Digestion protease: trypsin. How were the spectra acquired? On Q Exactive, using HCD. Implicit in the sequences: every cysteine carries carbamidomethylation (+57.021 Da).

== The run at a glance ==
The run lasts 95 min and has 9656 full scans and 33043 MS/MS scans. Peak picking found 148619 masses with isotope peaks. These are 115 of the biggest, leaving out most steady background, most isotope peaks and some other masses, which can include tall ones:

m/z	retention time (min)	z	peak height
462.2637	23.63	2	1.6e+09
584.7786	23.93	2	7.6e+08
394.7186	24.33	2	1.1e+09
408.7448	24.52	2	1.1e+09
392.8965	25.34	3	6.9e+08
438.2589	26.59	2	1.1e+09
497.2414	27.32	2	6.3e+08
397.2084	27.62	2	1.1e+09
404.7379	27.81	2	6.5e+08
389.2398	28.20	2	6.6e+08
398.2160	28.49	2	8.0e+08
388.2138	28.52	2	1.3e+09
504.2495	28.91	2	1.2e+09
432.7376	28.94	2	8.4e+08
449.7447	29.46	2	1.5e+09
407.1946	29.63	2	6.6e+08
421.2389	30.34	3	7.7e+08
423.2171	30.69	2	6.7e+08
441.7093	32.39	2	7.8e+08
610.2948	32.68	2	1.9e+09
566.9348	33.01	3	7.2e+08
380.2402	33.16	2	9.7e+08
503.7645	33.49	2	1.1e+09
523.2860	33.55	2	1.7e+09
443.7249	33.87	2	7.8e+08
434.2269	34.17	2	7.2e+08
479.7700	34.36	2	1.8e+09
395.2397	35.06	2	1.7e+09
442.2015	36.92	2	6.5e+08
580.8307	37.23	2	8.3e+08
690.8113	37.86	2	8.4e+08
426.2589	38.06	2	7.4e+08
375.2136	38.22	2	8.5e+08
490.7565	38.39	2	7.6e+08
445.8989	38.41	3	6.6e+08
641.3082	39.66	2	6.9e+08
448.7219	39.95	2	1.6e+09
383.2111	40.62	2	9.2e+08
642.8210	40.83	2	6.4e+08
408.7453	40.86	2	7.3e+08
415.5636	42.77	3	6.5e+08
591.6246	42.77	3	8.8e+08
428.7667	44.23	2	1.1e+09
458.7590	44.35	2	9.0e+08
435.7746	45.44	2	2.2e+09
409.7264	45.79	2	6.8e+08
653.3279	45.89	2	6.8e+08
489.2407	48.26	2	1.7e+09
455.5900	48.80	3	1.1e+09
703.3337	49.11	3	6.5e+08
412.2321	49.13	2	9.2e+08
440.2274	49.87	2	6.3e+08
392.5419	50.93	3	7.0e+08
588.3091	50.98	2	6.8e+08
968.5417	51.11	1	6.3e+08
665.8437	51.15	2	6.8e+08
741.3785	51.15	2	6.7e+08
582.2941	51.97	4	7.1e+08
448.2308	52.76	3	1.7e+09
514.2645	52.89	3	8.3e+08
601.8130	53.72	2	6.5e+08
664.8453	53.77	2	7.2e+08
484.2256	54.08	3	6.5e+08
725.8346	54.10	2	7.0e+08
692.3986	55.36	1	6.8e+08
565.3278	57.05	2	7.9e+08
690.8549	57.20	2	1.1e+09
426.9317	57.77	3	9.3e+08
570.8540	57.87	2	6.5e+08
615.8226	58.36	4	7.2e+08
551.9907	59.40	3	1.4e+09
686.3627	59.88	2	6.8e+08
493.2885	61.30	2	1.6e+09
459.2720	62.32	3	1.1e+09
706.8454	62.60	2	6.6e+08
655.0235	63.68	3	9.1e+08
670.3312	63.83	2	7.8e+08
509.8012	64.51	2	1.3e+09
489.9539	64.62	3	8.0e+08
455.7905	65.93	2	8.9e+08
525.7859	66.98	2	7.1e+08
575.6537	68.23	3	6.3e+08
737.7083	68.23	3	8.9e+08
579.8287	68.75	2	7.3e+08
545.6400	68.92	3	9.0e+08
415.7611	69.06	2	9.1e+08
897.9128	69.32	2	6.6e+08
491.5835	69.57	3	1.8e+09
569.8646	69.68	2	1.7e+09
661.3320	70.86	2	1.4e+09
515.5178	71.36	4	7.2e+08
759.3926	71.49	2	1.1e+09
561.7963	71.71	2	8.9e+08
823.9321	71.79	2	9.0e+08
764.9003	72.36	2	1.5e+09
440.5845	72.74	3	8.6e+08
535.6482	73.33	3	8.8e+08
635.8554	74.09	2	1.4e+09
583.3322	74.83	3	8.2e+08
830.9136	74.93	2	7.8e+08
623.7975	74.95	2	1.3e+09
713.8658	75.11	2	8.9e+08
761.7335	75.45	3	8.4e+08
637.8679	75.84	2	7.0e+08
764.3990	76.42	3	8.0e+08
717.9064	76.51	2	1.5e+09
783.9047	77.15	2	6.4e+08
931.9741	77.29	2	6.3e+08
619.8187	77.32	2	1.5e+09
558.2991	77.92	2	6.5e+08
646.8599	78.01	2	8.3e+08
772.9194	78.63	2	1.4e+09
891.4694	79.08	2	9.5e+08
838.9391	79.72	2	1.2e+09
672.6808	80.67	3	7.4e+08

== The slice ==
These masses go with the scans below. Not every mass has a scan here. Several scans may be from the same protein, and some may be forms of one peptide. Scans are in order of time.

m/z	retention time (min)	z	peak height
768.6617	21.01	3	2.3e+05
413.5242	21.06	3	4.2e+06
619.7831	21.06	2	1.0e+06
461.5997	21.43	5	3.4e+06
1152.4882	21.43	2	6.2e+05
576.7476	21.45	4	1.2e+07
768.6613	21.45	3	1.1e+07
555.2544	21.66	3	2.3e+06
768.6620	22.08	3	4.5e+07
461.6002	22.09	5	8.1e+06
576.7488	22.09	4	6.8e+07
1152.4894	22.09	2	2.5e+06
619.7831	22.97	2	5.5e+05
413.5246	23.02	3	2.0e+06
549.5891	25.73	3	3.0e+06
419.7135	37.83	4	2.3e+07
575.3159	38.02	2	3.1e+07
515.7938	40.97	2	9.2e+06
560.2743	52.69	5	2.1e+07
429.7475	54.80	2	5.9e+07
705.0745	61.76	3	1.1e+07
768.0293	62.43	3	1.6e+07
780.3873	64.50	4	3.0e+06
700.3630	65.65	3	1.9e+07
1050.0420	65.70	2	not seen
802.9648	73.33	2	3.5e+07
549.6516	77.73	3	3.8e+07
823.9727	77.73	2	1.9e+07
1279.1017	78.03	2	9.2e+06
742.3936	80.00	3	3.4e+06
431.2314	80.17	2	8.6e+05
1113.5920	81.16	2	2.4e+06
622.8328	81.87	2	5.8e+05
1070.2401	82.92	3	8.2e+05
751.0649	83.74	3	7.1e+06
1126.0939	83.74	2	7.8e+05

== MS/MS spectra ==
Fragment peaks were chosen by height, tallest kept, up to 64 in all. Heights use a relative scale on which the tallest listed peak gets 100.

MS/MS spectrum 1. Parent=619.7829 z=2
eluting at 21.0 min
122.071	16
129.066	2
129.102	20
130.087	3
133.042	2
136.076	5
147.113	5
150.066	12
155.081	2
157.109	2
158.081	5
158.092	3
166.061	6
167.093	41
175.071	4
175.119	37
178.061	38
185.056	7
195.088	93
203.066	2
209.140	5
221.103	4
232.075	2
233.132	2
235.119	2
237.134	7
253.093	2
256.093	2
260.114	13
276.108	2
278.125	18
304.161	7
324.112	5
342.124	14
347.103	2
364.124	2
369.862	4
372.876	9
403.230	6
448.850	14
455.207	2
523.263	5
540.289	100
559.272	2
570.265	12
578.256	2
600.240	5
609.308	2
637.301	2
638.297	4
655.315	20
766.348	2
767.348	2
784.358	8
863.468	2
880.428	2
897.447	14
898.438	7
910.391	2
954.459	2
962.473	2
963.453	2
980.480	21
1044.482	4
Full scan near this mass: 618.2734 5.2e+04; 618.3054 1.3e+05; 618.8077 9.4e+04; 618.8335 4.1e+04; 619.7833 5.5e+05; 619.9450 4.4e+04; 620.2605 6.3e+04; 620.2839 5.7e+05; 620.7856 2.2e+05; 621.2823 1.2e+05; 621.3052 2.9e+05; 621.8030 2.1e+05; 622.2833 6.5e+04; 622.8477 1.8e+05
Sequence: GHM(ox)LEN(deam)HVER, probability 0.99
Peak assignments:
y1-H2O 157.109
y1-NH3 158.092
a2 167.093
y1 175.119
b2 195.088
int(HV-CO) 209.140
int(HV) 237.134
int(N(deam)H) 253.093
b3-CH4SO 278.125
y2 304.161
b3-H2O 324.112
b3 342.124
y3 403.230
b4 455.207
y4-NH3 523.263
y4 540.289
y5-H2O 637.301
y5 655.315
y6-H2O 766.348
y6 784.358
y7 897.447
y8-CH4SO 980.480
y8 1044.482

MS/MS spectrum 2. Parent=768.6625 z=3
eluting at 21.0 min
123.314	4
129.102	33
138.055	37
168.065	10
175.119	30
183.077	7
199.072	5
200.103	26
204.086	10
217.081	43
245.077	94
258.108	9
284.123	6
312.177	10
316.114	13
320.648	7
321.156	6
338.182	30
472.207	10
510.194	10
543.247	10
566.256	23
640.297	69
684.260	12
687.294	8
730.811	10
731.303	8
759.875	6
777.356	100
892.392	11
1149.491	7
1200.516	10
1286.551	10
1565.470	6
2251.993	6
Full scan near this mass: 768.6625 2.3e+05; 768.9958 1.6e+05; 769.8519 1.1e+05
Sequence: DEAQETAVSSHEQDHPACHR, probability 0.99
Peak assignments:
y1 175.119
int(AQ) 200.103
a2 217.081
b2 245.077
int(QE) 258.108
y2 312.177
b3 316.114
y5^2 320.648
y3 472.207
int(HEQD) 510.194
y4 543.247
y5 640.297
y11^2 687.294
y12^2 730.811
y6 777.356
y7 892.392
y9 1149.491
y10 1286.551

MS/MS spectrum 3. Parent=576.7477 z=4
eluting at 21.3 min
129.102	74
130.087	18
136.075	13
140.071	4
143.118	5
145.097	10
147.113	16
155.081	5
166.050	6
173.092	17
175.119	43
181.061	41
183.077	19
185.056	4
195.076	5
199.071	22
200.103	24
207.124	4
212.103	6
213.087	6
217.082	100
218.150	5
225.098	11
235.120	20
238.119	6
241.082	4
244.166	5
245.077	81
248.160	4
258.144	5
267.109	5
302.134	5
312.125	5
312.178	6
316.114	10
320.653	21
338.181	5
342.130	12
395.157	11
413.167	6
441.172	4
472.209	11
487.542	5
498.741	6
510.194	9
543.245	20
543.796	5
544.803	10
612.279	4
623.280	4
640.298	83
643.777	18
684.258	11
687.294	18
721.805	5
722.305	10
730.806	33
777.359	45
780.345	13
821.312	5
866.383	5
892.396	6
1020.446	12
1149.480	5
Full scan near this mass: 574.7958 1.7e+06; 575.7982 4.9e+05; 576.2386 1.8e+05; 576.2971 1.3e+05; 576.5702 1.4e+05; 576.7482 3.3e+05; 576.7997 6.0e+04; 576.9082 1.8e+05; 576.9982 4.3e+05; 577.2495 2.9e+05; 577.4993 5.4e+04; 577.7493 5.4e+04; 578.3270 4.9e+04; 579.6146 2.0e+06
Same neutral mass as scan 2, at another charge and at about the same time. Shared peaks include scan 2's y3, y4, y5, y5^2, y6, y9, y11^2 and y12^2.
Sequence: DEAQETAVSSHEQDHPACHR, probability 0.99
Peak assignments:
int(TA-CO) 145.097
int(TA-H2O) 155.081
int(TA) 173.092
y1 175.119
int(AQ) 200.103
int(HP-CO) 207.124
a2 217.082
int(SH) 225.098
int(HP) 235.120
b2 245.077
int(AVS) 258.144
int(HE) 267.109
int(ETA) 302.134
y2 312.178
b3 316.114
y5^2 320.653
int(SSHE) 441.172
y3 472.209
y12^3 487.542
int(HEQD) 510.194
y4 543.245
y5 640.298
y10^2 643.777
y11^2 687.294
y12-H2O^2 721.805
y12^2 730.806
y6 777.359
y13^2 780.345
y15^2 866.383
y8 1020.446
y9 1149.480

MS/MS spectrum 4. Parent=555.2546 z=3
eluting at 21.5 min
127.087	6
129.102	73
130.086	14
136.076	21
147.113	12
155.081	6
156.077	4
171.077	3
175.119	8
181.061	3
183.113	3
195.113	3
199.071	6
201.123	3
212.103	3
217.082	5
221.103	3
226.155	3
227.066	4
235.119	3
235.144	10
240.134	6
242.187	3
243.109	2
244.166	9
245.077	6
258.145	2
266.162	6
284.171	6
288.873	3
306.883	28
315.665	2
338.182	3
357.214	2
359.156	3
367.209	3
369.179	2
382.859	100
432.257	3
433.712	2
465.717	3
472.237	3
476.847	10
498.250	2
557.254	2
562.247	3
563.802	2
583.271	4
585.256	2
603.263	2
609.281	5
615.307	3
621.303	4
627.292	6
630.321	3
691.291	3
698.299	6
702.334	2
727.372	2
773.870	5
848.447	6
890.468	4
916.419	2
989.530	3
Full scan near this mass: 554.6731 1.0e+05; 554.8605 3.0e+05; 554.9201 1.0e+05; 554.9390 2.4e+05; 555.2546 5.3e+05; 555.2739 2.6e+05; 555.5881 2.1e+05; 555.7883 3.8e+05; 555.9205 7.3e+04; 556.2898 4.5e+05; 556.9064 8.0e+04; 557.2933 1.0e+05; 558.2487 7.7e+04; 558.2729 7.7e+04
Sequence: EDLKDDQKEM(ox)MHK at M+1, probability 0.60; alternatively EDLKDDQKEMM(ox)HK at M+1, probability 0.25
The peaks do not settle the modification site.
Peak assignments (first sequence):
y1-H2O 129.102
y1-NH3 130.086
y1 147.113
a2 217.082
b2-H2O 227.066
b4-NH3^2 235.119
b2 245.077
y2-H2O 266.162
y2 284.171
y7-NH3^2 465.717
y4-CH4SO 498.250
y4 562.247
b5-H2O 583.271
y5-CH4SO 627.292
y5 691.291
b6-H2O 698.299

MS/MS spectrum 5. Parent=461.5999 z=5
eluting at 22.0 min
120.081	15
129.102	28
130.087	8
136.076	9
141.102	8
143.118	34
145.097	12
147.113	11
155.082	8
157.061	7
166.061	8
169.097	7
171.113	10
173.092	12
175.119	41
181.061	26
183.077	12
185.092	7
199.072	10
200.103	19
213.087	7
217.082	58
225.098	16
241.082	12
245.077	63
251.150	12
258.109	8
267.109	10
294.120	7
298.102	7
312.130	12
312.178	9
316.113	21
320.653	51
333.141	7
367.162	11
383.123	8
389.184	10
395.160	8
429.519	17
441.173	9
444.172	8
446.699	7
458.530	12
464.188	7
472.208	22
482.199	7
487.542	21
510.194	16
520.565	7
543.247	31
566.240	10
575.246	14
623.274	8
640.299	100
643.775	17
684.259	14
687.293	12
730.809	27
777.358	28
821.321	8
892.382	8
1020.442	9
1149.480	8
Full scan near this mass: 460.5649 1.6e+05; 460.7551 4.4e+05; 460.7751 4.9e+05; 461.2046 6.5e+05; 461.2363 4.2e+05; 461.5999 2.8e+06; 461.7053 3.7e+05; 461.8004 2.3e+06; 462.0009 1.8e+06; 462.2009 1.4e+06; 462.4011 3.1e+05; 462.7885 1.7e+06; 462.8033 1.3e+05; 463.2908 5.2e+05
Same neutral mass as scan 3, in a different charge state. The peaks in common include scan 3's y5^2, y6, y8, y9, y10^2, y11^2, y12^2 and y12^3.
Sequence: DEAQETAVSSHEQDHPACHR, probability 0.99
Peak assignments:
int(PA-CO) 141.102
int(AV-CO) 143.118
int(TA-CO) 145.097
int(TA-H2O) 155.082
int(PA) 169.097
int(AV) 171.113
int(TA) 173.092
y1 175.119
int(AQ) 200.103
a2 217.082
int(SH) 225.098
b2 245.077
int(QE) 258.109
int(HE) 267.109
int(SSH-H2O) 294.120
b3-H2O 298.102
int(SSH) 312.130
y2 312.178
b3 316.113
y5^2 320.653
y6^2 389.184
y10^3 429.519
int(SSHE) 441.173
b4 444.172
y7^2 446.699
y11^3 458.530
y3 472.208
int(SHEQ) 482.199
y12^3 487.542
int(HEQD) 510.194
y13^3 520.565
y4 543.247
y9-H2O^2 566.240
y9^2 575.246
y5-NH3 623.274
y5 640.299
y10^2 643.775
y11^2 687.293
y12^2 730.809
y6 777.358
y7 892.382
y8 1020.442
y9 1149.480

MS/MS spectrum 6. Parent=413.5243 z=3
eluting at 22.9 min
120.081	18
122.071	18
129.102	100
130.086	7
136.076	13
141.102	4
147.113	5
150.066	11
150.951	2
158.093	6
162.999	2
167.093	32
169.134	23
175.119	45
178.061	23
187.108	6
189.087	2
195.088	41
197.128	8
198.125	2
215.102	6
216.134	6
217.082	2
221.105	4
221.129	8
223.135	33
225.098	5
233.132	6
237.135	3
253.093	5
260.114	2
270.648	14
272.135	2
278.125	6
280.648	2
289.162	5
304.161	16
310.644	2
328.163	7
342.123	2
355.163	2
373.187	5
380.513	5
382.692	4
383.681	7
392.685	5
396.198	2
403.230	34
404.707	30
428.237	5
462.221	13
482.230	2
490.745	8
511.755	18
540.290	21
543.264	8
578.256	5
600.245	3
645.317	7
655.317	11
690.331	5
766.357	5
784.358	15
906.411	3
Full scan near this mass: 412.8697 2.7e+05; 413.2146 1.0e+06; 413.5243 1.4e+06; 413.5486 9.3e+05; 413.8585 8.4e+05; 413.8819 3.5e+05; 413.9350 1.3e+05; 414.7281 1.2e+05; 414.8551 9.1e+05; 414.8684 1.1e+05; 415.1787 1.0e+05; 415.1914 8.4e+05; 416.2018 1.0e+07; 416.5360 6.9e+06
Same neutral mass as scan 1, at another charge, but 2 min later. The peaks in common include scan 1's b2, b3, y1, y2, y3, y4, y5 and y6.
Sequence: GHM(ox)LEN(deam)HVER, probability 0.99
Peak assignments:
y1-NH3 158.093
a2 167.093
y1 175.119
b2 195.088
y4^2 270.648
b3-CH4SO 278.125
y2 304.161
y5^2 328.163
b3 342.123
y6-H2O^2 383.681
y6^2 392.685
y3 403.230
y4 540.290
y5 655.317
y6 784.358

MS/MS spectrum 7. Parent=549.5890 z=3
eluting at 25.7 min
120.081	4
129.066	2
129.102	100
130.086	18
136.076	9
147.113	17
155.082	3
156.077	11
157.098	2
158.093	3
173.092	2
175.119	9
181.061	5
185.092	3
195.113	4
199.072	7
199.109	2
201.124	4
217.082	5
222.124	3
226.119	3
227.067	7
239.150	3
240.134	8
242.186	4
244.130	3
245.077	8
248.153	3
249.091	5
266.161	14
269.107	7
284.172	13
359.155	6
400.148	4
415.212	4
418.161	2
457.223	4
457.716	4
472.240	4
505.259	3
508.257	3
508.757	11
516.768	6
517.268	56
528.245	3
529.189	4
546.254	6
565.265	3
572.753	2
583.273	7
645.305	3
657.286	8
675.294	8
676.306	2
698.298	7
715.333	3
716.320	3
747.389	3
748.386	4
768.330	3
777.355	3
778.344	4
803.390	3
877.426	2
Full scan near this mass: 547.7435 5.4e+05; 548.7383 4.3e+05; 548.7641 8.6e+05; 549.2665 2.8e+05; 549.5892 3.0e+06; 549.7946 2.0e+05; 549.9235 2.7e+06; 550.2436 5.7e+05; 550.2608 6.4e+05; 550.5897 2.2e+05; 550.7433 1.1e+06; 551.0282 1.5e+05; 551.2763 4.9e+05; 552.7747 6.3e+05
Sequence: EDLKDDQKEMMHK, probability 0.99
Peak assignments:
y1-H2O 129.102
y1-NH3 130.086
y1 147.113
a2 217.082
b2-H2O 227.067
b2 245.077
y2-H2O 266.161
y2 284.172
int(KDD) 359.155
int(MMH) 400.148
y3 415.212
y7-H2O^2 457.223
y7-NH3^2 457.716
int(DLKD) 472.240
y4-H2O 528.245
int(EMMH) 529.189
y4 546.254
b5-H2O 583.273
y10^2 645.305
y5-H2O 657.286
y5 675.294
b6-H2O 698.298
y6 803.390

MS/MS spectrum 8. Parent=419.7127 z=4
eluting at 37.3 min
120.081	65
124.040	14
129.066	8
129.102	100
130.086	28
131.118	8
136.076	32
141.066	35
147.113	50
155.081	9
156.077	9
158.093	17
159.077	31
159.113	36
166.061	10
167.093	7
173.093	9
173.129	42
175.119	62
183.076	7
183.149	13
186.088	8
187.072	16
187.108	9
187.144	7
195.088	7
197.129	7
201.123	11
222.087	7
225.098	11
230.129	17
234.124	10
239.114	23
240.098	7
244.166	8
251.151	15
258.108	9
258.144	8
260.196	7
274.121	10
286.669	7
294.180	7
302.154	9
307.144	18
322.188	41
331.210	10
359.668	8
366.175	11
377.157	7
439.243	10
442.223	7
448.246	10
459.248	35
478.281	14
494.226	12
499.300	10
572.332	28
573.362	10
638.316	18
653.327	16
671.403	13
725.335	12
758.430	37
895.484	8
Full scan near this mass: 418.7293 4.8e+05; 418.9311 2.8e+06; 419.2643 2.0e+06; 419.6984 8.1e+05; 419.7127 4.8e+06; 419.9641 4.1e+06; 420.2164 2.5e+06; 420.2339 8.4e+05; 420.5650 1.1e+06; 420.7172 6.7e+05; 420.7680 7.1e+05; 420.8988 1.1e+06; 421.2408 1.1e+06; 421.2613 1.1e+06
Sequence: GETHEQVHSVLHFR, probability 0.99
Peak assignments:
immonium F 120.081
y1-NH3 158.093
a2 159.077
y1 175.119
b2 187.072
y3^2 230.129
y4^2 286.669
y2 322.188
y7-H2O^2 439.243
y3-NH3 442.223
y7^2 448.246
y3 459.248
y4 572.332
y5 671.403
y6 758.430
y7 895.484

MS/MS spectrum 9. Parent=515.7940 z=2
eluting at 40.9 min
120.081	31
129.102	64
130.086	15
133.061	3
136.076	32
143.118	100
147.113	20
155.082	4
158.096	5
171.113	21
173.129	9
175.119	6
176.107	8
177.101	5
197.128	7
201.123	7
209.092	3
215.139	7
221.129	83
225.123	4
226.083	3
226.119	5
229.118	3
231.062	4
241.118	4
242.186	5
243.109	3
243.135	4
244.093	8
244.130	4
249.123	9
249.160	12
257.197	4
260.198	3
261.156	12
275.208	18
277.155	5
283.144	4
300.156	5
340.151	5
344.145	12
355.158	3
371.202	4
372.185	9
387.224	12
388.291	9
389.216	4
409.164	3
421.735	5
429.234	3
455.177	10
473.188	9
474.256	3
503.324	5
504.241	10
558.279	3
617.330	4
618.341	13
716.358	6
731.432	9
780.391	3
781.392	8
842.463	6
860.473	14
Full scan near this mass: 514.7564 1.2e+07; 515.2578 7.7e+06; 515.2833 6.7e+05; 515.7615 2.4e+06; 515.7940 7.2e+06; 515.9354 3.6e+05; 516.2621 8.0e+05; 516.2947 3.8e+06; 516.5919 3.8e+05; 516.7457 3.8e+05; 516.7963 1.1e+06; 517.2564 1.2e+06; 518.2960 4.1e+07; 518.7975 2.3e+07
Sequence: GIELN(deam)DIKK, probability 0.99
Peak assignments:
y1-H2O 129.102
y1-NH3 130.086
a2 143.118
y1 147.113
b2 171.113
y2-H2O 257.197
y2 275.208
b3 300.156
int(LN(deam)D) 344.145
y3 388.291
y7-H2O^2 421.735
int(ELN(deam)D) 473.188
y4 503.324
y5 618.341
y6 731.432
y7-H2O 842.463
y7 860.473

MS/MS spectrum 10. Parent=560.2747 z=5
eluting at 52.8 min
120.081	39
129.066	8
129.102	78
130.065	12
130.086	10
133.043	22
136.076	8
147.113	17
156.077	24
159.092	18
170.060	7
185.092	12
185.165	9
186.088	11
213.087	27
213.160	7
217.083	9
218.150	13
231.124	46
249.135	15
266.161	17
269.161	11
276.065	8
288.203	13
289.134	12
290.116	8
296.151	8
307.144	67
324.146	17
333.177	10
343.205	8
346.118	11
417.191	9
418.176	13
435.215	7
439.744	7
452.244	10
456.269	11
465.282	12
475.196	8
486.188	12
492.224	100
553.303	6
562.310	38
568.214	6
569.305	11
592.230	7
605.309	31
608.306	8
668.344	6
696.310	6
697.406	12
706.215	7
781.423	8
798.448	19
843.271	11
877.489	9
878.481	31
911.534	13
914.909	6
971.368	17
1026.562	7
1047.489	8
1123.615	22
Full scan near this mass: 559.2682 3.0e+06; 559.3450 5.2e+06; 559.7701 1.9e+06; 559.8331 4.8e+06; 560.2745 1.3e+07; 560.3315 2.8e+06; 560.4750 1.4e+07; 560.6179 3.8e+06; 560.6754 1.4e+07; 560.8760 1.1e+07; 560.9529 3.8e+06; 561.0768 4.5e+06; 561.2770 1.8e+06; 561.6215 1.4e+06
Sequence: KHWEDCDPDLTKRPSLDVIGQCK, probability 0.90
Peak assignments:
y1-H2O 129.102
y1-NH3 130.086
immonium C(cam) 133.043
y1 147.113
immonium W 159.092
b2-NH3 249.135
b2 266.161
y2-H2O 289.134
y2-NH3 290.116
y2 307.144
int(GQC) 346.118
y3-H2O 417.191
y3-NH3 418.176
b3-NH3 435.215
b3 452.244
y4-NH3 475.196
b7^2 486.188
y4 492.224
int(HWED) 568.214
b9^2 592.230
y5 605.309
b5 696.310
b7 971.368
b17^2 1047.489

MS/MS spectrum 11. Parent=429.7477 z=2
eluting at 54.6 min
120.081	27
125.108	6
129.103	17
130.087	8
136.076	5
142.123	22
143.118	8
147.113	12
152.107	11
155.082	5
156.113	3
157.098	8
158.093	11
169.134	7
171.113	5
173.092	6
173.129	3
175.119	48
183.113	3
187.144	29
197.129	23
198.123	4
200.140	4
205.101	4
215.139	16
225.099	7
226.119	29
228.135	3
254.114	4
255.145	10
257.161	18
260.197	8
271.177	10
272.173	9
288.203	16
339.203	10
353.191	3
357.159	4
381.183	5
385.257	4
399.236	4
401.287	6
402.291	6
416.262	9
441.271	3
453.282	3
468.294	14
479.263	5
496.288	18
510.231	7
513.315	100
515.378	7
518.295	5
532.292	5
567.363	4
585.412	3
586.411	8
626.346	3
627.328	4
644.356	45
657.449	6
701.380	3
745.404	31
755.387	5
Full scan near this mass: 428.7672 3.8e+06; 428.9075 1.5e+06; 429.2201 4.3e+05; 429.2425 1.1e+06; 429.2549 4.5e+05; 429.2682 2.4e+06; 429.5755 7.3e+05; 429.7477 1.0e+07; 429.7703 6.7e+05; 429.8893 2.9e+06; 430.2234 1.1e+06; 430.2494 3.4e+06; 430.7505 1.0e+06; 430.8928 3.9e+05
Sequence: LTMPQLR, probability 0.99
Peak assignments:
y1-NH3 158.093
y1 175.119
a2 187.144
b2-H2O 197.129
int(PQ-CO) 198.123
b2 215.139
int(PQ) 226.119
y4^2 257.161
y2-NH3 271.177
y2 288.203
int(PQL) 339.203
int(MPQ) 357.159
y3-NH3 399.236
y3 416.262
y4-NH3 496.288
y4 513.315
y5-NH3 627.328
y5 644.356
y6 745.404

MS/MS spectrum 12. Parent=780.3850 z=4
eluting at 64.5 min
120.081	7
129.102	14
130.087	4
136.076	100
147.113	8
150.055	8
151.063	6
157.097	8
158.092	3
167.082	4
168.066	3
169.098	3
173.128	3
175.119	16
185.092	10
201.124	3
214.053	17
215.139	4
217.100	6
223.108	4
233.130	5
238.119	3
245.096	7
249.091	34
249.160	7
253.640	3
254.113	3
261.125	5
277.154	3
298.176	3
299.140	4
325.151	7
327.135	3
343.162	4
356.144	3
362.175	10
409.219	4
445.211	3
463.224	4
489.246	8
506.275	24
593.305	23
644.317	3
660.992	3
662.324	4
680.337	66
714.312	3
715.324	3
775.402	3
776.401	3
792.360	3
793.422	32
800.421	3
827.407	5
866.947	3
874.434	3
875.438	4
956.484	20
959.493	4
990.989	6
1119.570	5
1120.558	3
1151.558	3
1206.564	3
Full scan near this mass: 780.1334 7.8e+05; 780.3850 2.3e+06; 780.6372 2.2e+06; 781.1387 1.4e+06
Sequence: TM(ox)LTGSSGEPLKHITSPSASYYLSSPYAR at M+1, probability 0.90
Peak assignments:
immonium Y 136.076
y1-NH3 158.092
int(LS-CO) 173.128
y1 175.119
b2-CH4SO 185.092
int(LS) 201.124
int(LT) 215.139
int(M(ox)L-CO) 233.130
b2 249.091
int(YL-CO) 249.160
y4^2 253.640
int(M(ox)L) 261.125
int(YL) 277.154
b3-CH4SO 298.176
int(YY-CO) 299.140
int(YY) 327.135
int(SPSA) 343.162
b3 362.175
y3 409.219
b4-H2O 445.211
b4 463.224
y4-NH3 489.246
y4 506.275
y5 593.305
y6-H2O 662.324
y6 680.337
y7-NH3 776.401
y7 793.422
y8 956.484
b20-H2O^2 990.989

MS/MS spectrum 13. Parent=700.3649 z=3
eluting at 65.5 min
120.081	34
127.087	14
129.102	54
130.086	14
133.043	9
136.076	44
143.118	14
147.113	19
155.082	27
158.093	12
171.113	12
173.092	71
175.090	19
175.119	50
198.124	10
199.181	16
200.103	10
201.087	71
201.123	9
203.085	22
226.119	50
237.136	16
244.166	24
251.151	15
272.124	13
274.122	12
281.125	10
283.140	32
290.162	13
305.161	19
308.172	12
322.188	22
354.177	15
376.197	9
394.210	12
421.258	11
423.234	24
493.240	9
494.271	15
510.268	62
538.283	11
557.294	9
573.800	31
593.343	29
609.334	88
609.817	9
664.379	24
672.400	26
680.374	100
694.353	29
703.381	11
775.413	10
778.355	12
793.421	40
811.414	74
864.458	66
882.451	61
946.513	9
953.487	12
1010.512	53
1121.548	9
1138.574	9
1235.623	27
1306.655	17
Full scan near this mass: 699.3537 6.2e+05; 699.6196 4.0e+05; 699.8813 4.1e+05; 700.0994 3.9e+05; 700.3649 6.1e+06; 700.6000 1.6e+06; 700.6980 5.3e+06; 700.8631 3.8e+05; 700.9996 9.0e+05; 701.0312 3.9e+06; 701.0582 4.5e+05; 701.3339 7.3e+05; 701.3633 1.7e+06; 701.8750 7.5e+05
Sequence: AEATALHVAPQGAAMAVSTFR, probability 0.99
Peak assignments:
immonium F 120.081
int(VA-CO) 143.118
y1-NH3 158.093
int(VA) 171.113
a2 173.092
int(AM-CO) 175.090
y1 175.119
int(PQ-CO) 198.124
int(GAA) 200.103
b2 201.087
int(AM) 203.085
int(PQ) 226.119
int(HV) 237.136
int(LH) 251.151
b3 272.124
int(AAM) 274.122
int(PQG) 283.140
y2-NH3 305.161
int(HVA) 308.172
y2 322.188
int(APQG) 354.177
int(ALHV) 421.258
y3 423.234
y4-NH3 493.240
y4 510.268
b6 557.294
b12^2 573.800
y5 609.334
y6 680.374
b7 694.353
b8-H2O 775.413
b8 793.421
y7 811.414
b9 864.458
y8 882.451
y9 953.487
y10 1010.512
y11-NH3 1121.548
y11 1138.574
y12 1235.623
y13 1306.655

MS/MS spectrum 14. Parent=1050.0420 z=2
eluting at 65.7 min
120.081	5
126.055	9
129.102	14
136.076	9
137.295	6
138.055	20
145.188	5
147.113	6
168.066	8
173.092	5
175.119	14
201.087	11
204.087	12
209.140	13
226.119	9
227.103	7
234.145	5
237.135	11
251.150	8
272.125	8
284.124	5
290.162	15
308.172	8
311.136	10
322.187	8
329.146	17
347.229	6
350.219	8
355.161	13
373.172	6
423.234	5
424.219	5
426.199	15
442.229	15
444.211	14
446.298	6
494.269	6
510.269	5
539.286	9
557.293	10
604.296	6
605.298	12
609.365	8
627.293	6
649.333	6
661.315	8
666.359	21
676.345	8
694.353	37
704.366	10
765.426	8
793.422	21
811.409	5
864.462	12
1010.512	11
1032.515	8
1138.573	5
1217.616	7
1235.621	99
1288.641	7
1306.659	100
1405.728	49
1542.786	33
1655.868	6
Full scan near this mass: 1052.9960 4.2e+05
Same neutral mass as scan 13, in a different charge state and at about the same time. Shared peaks include scan 13's y2, y3, y4, y7, y10, y11, y12 and y13.
Sequence: AEATALHVAPQGAAMAVSTFR, probability 0.99
Peak assignments:
immonium F 120.081
a2 173.092
y1 175.119
b2 201.087
int(HV-CO) 209.140
int(PQ) 226.119
int(HV) 237.135
int(LH) 251.150
b3 272.125
int(HVA) 308.172
y2 322.187
int(LHV) 350.219
b4-H2O 355.161
b4 373.172
y3 423.234
b5-H2O 426.199
b5 444.211
y4 510.269
b6-H2O 539.286
b6 557.293
a7 666.359
b7-H2O 676.345
b7 694.353
a8 765.426
b8 793.422
y7 811.409
b9 864.462
y10 1010.512
y11 1138.573
y12 1235.621
y13 1306.659
y14 1405.728
y15 1542.786
y16 1655.868

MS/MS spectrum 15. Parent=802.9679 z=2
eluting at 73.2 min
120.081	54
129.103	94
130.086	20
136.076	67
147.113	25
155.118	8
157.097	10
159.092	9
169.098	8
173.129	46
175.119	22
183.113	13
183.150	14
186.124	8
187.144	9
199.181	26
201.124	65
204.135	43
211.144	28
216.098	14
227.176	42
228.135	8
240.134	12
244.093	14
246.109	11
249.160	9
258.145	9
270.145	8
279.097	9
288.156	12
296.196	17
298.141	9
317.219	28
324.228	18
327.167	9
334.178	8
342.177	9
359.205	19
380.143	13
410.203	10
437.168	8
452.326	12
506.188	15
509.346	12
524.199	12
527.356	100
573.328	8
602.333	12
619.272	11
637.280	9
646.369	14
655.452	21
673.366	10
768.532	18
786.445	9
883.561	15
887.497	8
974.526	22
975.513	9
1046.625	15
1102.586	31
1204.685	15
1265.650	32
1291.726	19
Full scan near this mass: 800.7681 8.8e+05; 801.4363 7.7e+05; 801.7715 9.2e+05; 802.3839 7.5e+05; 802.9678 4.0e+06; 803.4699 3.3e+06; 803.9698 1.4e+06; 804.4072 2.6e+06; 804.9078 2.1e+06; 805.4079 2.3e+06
Sequence: LSISGTYDLKPLLGK, probability 0.99
Peak assignments:
y1-H2O 129.103
y1-NH3 130.086
immonium Y 136.076
y1 147.113
a2 173.129
b2-H2O 183.113
int(PL-CO) 183.150
y2-H2O 186.124
int(LL-CO) 199.181
b2 201.124
y2 204.135
int(PL) 211.144
int(LL) 227.176
int(ISG-H2O) 240.134
int(SGT) 246.109
int(ISG) 258.145
int(SIS-H2O) 270.145
int(YD) 279.097
int(SIS) 288.156
b3-H2O 296.196
y3 317.219
int(PLL) 324.228
int(TYD) 380.143
int(GTYD) 437.168
int(LKPL) 452.326
y5 527.356
y12^2 646.369
y6 655.452
y7 768.532
y8 883.561
y9 1046.625
y11 1204.685
y12 1291.726

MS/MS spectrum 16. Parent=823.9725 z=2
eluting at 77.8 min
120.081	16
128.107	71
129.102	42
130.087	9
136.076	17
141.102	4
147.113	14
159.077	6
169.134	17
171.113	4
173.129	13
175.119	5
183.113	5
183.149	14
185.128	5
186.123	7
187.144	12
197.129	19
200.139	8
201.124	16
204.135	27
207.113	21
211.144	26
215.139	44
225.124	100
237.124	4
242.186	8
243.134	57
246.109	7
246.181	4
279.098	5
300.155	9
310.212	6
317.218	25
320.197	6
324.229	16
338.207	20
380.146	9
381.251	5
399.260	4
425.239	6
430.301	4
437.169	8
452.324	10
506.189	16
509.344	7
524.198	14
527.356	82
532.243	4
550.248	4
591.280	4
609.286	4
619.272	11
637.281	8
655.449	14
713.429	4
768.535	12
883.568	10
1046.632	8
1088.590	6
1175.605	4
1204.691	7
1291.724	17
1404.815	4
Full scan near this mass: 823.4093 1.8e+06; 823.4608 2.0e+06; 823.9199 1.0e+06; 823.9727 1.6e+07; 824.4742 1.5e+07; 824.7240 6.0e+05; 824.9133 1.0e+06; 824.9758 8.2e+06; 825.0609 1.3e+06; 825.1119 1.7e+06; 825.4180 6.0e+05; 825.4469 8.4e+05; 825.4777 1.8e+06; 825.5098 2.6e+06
Against scan 15, the neutral mass is about 42.01 Da heavier. Recurring here: scan 15's y3, y5, y6, y7, y8, y9, y11 and y12. Shifted by that mass: scan 15's b2 to 243.134.
Sequence: (ac)-LSISGTYDLKPLLGK, probability 0.85
Peak assignments:
a1 128.107
y1-H2O 129.102
y1-NH3 130.087
immonium Y 136.076
y1 147.113
int(GT) 159.077
int(LG) 171.113
int(SI-CO) 173.129
int(SI-H2O) 183.113
int(PL-CO) 183.149
y2-H2O 186.123
int(SI) 201.124
y2 204.135
int(PL) 211.144
a2 215.139
b2-H2O 225.124
int(LK) 242.186
b2 243.134
int(SGT) 246.109
int(YD) 279.098
y3 317.218
int(PLL) 324.229
b3-H2O 338.207
int(TYD) 380.146
int(PLLG) 381.251
b4-H2O 425.239
y4 430.301
int(GTYD) 437.169
int(LKPL) 452.324
y5 527.356
y6 655.449
y7 768.535
y8 883.568
y9 1046.632
y11 1204.691
y12 1291.724
y13 1404.815

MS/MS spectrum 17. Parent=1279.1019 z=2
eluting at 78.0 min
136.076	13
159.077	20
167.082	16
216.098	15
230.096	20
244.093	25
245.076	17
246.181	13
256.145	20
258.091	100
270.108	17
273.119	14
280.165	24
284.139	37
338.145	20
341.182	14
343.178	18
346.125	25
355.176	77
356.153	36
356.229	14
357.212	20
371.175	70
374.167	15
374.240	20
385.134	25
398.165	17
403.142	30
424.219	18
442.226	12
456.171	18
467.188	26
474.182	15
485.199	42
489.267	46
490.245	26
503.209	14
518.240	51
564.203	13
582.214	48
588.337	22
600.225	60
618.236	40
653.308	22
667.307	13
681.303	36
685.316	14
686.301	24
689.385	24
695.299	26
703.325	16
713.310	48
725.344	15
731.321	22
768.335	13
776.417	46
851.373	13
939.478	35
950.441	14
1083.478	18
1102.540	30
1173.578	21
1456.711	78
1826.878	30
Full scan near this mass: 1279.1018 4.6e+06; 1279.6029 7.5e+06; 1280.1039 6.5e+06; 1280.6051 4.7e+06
Sequence: SGAGTEDLPCIPWAYYSTVDQVK, probability 0.99
Peak assignments:
immonium Y 136.076
int(GT) 159.077
b3 216.098
int(PC-CO) 230.096
int(DQ) 244.093
int(ED) 245.076
y2 246.181
int(PW-CO) 256.145
int(PC) 258.091
b4 273.119
int(PW) 284.139
int(TED) 346.125
int(PWA) 355.176
b5-H2O 356.153
y3-H2O 356.229
y3-NH3 357.212
int(LPC) 371.175
b5 374.167
y3 374.240
int(VDQV) 442.226
b6-H2O 485.199
y4 489.267
b6 503.209
int(PWAY) 518.240
y5 588.337
b7-H2O 600.225
b7 618.236
int(PWAYY) 681.303
y6 689.385
a8 703.325
b8-H2O 713.310
int(PCIPWA) 725.344
b8 731.321
int(PWAYYS) 768.335
y7 776.417
y8 939.478
b11-H2O 1083.478
y9 1102.540
y10 1173.578
y12 1456.711
y15 1826.878

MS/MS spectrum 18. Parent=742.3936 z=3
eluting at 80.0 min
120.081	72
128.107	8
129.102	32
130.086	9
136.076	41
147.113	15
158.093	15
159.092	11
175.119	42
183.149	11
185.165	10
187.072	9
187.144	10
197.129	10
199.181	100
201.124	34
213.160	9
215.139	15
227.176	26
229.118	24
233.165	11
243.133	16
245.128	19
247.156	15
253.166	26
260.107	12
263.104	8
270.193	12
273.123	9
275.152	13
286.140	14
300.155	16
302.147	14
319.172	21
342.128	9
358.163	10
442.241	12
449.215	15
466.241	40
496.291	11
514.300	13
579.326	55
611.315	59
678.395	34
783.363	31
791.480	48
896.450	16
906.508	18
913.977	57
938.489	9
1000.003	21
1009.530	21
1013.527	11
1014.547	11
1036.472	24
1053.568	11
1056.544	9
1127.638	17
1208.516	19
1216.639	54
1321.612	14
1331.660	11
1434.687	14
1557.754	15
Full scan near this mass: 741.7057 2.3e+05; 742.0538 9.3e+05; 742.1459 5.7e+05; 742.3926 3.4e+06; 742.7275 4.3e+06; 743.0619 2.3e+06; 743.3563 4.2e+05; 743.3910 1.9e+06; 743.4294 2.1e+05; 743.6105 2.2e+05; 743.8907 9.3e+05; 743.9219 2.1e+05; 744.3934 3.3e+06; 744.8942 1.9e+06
Sequence: ILGDIRPEDYFDLVLFGSR, probability 0.99
Peak assignments:
immonium F 120.081
immonium Y 136.076
y1-NH3 158.093
y1 175.119
int(LV-CO) 185.165
a2 199.181
int(DI-CO) 201.124
int(LV) 213.160
b2 227.176
int(DI) 229.118
y2-NH3 245.128
int(FD) 263.104
int(IR) 270.193
int(LGD) 286.140
y3-NH3 302.147
y3 319.172
int(PED) 342.128
int(GDIR) 442.241
y4-NH3 449.215
y4 466.241
int(IRPE) 496.291
y5 579.326
y6 678.395
y7 791.480
y8 906.508
y15^2 913.977
y17^2 1000.003
b9 1009.530
y9 1053.568
y18^2 1056.544
y10 1216.639
y11 1331.660
b12 1434.687
y13 1557.754

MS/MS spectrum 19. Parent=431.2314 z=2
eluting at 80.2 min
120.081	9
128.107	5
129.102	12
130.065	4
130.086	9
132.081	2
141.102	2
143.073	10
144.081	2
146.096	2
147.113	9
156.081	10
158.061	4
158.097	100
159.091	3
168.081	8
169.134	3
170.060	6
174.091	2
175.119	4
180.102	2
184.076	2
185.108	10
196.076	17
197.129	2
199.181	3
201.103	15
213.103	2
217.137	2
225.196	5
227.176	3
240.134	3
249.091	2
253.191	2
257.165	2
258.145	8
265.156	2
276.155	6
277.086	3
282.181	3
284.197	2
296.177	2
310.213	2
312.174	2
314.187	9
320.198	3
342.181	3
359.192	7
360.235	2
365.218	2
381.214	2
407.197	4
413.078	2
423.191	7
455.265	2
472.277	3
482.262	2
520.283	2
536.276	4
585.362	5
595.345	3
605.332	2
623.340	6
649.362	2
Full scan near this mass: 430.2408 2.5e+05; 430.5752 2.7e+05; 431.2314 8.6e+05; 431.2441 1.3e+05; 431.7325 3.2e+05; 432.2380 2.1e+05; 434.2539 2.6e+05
Sequence: (ac)-NKGLMEK, probability 0.35; alternatively PLVQM(ox)EK at M+1, probability 0.10
The evidence is split between these peptides.
Peak assignments (first sequence):
y1-H2O 129.102
y1-NH3 130.086
y1 147.113
a2 257.165
y2-H2O 258.145
y2 276.155
a3 314.187
b3 342.181
y3 407.197
b4 455.265
y4 520.283

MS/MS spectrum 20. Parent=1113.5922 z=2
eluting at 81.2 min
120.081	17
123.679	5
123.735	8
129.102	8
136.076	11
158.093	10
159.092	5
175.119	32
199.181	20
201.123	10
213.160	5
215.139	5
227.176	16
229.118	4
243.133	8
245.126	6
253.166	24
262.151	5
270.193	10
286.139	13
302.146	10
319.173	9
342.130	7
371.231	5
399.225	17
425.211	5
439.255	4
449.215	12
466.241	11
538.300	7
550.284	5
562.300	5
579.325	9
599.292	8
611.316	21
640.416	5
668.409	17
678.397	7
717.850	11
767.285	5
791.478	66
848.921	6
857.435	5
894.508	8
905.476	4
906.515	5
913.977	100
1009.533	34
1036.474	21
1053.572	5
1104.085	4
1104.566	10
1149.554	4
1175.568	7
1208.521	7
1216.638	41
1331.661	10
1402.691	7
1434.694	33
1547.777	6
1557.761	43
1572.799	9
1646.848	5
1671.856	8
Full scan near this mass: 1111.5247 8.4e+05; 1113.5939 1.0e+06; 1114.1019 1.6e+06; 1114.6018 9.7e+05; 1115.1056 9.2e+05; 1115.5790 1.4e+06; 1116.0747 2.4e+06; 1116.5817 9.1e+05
Sequence: ILGDIRPEDYFDLVLFGSR at M+1, probability 0.99
Peak assignments:
immonium F 120.081
immonium Y 136.076
y1-NH3 158.093
y1 175.119
a2 199.181
int(DI-CO) 201.123
int(LV) 213.160
b2 227.176
int(DI) 229.118
y2-NH3 245.126
y2 262.151
int(IR) 270.193
int(LGD) 286.139
y3-NH3 302.146
y3 319.173
int(PED) 342.130
a4 371.231
b4 399.225
y4-NH3 449.215
y4 466.241
y5-NH3 562.300
y5 579.325
a6 640.416
b6 668.409
y6 678.397
b12^2 717.850
int(PEDYFD) 767.285
y7 791.478
y14-NH3^2 848.921
y14^2 857.435
b8 894.508
y8 906.515
y15^2 913.977
b9 1009.533
y9 1053.572
p-H2O^2 1104.085
p-NH3^2 1104.566
y10 1216.638
y11 1331.661
b12 1434.694
b13 1547.777
y13 1557.761
b14 1646.848

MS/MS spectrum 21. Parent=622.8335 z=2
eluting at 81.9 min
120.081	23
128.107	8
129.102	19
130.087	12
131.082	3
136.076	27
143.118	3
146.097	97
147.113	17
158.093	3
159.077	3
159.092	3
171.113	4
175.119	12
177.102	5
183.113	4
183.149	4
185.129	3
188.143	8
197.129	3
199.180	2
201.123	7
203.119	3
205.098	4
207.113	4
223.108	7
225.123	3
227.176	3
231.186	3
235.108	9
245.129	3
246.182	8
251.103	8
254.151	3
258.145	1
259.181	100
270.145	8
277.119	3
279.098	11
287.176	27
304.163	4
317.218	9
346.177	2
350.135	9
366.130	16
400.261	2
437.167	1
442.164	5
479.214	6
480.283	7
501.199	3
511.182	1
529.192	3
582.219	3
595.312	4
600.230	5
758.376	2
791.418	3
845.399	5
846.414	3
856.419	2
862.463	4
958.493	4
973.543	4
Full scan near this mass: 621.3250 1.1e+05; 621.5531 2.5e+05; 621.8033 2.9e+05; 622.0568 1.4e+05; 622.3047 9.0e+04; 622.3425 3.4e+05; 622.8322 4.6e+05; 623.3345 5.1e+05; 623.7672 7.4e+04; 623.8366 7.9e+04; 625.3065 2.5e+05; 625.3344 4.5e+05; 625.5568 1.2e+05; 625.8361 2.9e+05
Sequence: (+26)-LFLSYDYAVK, probability 0.90
Peak assignments:
immonium F 120.081
y1-H2O 129.102
y1-NH3 130.087
immonium Y 136.076
int(AV-CO) 143.118
y1 147.113
int(AV) 171.113
int(LS-H2O) 183.113
int(LS) 201.123
int(YA-CO) 207.113
int(SY-CO) 223.108
int(YA) 235.108
y2 246.182
int(SY) 251.103
a2 259.181
int(YD) 279.098
b2 287.176
y3 317.218
int(DYA) 350.135
int(SYD) 366.130
b3 400.261
int(YDY) 442.164
int(LSYD) 479.214
y4 480.283
int(SYDY) 529.192
y5 595.312
y6 758.376
y7 845.399
y8 958.493

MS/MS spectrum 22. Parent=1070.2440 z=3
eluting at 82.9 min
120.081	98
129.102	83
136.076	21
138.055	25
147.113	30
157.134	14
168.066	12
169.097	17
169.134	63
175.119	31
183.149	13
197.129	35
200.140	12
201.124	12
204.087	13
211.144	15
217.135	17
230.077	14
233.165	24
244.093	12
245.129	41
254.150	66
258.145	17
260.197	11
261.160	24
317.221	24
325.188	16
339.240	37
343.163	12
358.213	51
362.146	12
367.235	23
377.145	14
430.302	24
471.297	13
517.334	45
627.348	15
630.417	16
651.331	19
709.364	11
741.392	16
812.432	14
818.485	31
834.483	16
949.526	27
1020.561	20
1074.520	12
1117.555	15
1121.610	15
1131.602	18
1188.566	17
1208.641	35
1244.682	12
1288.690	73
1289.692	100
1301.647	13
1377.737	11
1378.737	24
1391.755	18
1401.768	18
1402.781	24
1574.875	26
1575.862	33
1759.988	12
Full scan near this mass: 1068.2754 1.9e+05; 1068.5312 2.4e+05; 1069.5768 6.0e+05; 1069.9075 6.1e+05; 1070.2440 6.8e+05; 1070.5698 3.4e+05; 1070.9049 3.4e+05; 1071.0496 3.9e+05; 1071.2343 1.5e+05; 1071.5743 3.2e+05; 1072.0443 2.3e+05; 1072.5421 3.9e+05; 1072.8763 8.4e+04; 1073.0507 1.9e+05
Sequence: ALKDQANAFDNIFIAPVGISTAMGMISLGLK at M+2, probability 0.99
Peak assignments:
immonium F 120.081
y1-H2O 129.102
y1 147.113
a2 157.134
int(PVG) 254.150
int(GIS) 258.145
y2 260.197
y3 317.221
int(APVG) 325.188
int(DNI) 343.163
int(PVGI) 367.235
int(FDN) 377.145
y4 430.302
y5 517.334
b6 627.348
y6 630.417
b12^2 651.331
b7 741.392
b8 812.432
y8 818.485
y9 949.526
y10 1020.561
b10 1074.520
y11 1121.610
b11 1188.566
y12 1208.641
b12 1301.647
y14 1378.737
y16 1574.875

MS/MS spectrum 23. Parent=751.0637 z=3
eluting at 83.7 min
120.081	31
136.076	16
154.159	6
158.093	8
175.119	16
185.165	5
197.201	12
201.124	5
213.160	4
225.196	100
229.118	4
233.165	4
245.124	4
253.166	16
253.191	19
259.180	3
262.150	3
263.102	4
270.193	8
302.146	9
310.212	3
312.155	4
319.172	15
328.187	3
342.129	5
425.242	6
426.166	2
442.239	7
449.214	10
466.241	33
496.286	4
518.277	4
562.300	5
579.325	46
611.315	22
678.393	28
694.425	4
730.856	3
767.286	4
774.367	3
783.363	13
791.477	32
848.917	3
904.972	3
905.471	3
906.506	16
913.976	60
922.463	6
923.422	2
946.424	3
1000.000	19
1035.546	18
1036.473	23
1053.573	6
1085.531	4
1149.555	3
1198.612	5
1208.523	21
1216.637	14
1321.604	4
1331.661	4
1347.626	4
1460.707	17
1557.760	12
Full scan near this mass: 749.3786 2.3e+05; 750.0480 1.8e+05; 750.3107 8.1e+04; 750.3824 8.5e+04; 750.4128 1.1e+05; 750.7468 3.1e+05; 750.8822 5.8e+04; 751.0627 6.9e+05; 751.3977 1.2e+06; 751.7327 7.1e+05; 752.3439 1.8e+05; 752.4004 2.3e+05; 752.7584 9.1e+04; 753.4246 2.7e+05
Relative to scan 18, the neutral mass is about 26.01 Da heavier. Shared peaks include scan 18's y6, y8, y9, y10, y11, y13, y15^2 and y17^2. Shifted by that mass: that scan's b2 to 253.191, b9 to 1035.546, b12 to 1460.707.
Sequence: (+26)-ILGDIRPEDYFDLVLFGSR, probability 0.85
Peak assignments:
immonium F 120.081
immonium Y 136.076
y1-NH3 158.093
y1 175.119
int(LV-CO) 185.165
int(DI-CO) 201.124
int(LV) 213.160
a2 225.196
int(DI) 229.118
y2-NH3 245.124
b2 253.191
y2 262.150
int(FD) 263.102
int(IR) 270.193
y3-NH3 302.146
b3 310.212
y3 319.172
int(DLV) 328.187
int(PED) 342.129
b4 425.242
int(DYF) 426.166
int(GDIR) 442.239
y4-NH3 449.214
y4 466.241
int(IRPE) 496.286
b9^2 518.277
y5-NH3 562.300
y5 579.325
y6 678.393
b6 694.425
b12^2 730.856
int(PEDYFD) 767.286
b7 791.477
y14-NH3^2 848.917
y15-H2O^2 904.972
y15-NH3^2 905.471
y8 906.506
y15^2 913.976
y17^2 1000.000
b9 1035.546
y9 1053.573
b10 1198.612
y10 1216.637
y11 1331.661
b12 1460.707
y13 1557.760

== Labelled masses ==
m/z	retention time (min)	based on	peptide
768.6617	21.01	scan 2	DEAQETAVSSHEQDHPACHR
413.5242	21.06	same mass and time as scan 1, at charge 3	GHM(ox)LEN(deam)HVER
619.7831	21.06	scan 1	GHM(ox)LEN(deam)HVER
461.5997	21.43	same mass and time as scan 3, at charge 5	DEAQETAVSSHEQDHPACHR
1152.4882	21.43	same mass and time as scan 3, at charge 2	DEAQETAVSSHEQDHPACHR
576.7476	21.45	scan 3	DEAQETAVSSHEQDHPACHR
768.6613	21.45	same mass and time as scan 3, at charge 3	DEAQETAVSSHEQDHPACHR
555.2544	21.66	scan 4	EDLKDDQKEM(ox)MHK at M+1 (site uncertain)
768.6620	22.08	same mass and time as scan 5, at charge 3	DEAQETAVSSHEQDHPACHR
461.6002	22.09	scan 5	DEAQETAVSSHEQDHPACHR
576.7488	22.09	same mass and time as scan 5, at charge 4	DEAQETAVSSHEQDHPACHR
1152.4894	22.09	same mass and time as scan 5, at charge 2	DEAQETAVSSHEQDHPACHR
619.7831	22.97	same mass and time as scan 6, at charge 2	GHM(ox)LEN(deam)HVER
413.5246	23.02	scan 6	GHM(ox)LEN(deam)HVER
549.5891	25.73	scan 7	EDLKDDQKEMMHK
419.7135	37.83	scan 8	GETHEQVHSVLHFR
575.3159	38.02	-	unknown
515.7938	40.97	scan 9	GIELN(deam)DIKK
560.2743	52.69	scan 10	KHWEDCDPDLTKRPSLDVIGQCK
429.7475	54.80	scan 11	LTMPQLR
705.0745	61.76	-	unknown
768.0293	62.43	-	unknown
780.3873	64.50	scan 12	TM(ox)LTGSSGEPLKHITSPSASYYLSSPYAR at M+1
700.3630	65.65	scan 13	AEATALHVAPQGAAMAVSTFR
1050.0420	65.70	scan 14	AEATALHVAPQGAAMAVSTFR
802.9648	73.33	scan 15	LSISGTYDLKPLLGK
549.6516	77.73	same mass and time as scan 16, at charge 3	(ac)-LSISGTYDLKPLLGK
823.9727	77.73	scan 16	(ac)-LSISGTYDLKPLLGK
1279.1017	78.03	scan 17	SGAGTEDLPCIPWAYYSTVDQVK
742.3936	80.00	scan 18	ILGDIRPEDYFDLVLFGSR
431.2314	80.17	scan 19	(ac)-NKGLMEK (only a guess)
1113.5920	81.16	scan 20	ILGDIRPEDYFDLVLFGSR at M+1
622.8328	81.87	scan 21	(+26)-LFLSYDYAVK
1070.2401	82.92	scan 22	ALKDQANAFDNIFIAPVGISTAMGMISLGLK at M+2
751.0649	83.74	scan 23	(+26)-ILGDIRPEDYFDLVLFGSR
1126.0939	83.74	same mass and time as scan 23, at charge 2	(+26)-ILGDIRPEDYFDLVLFGSR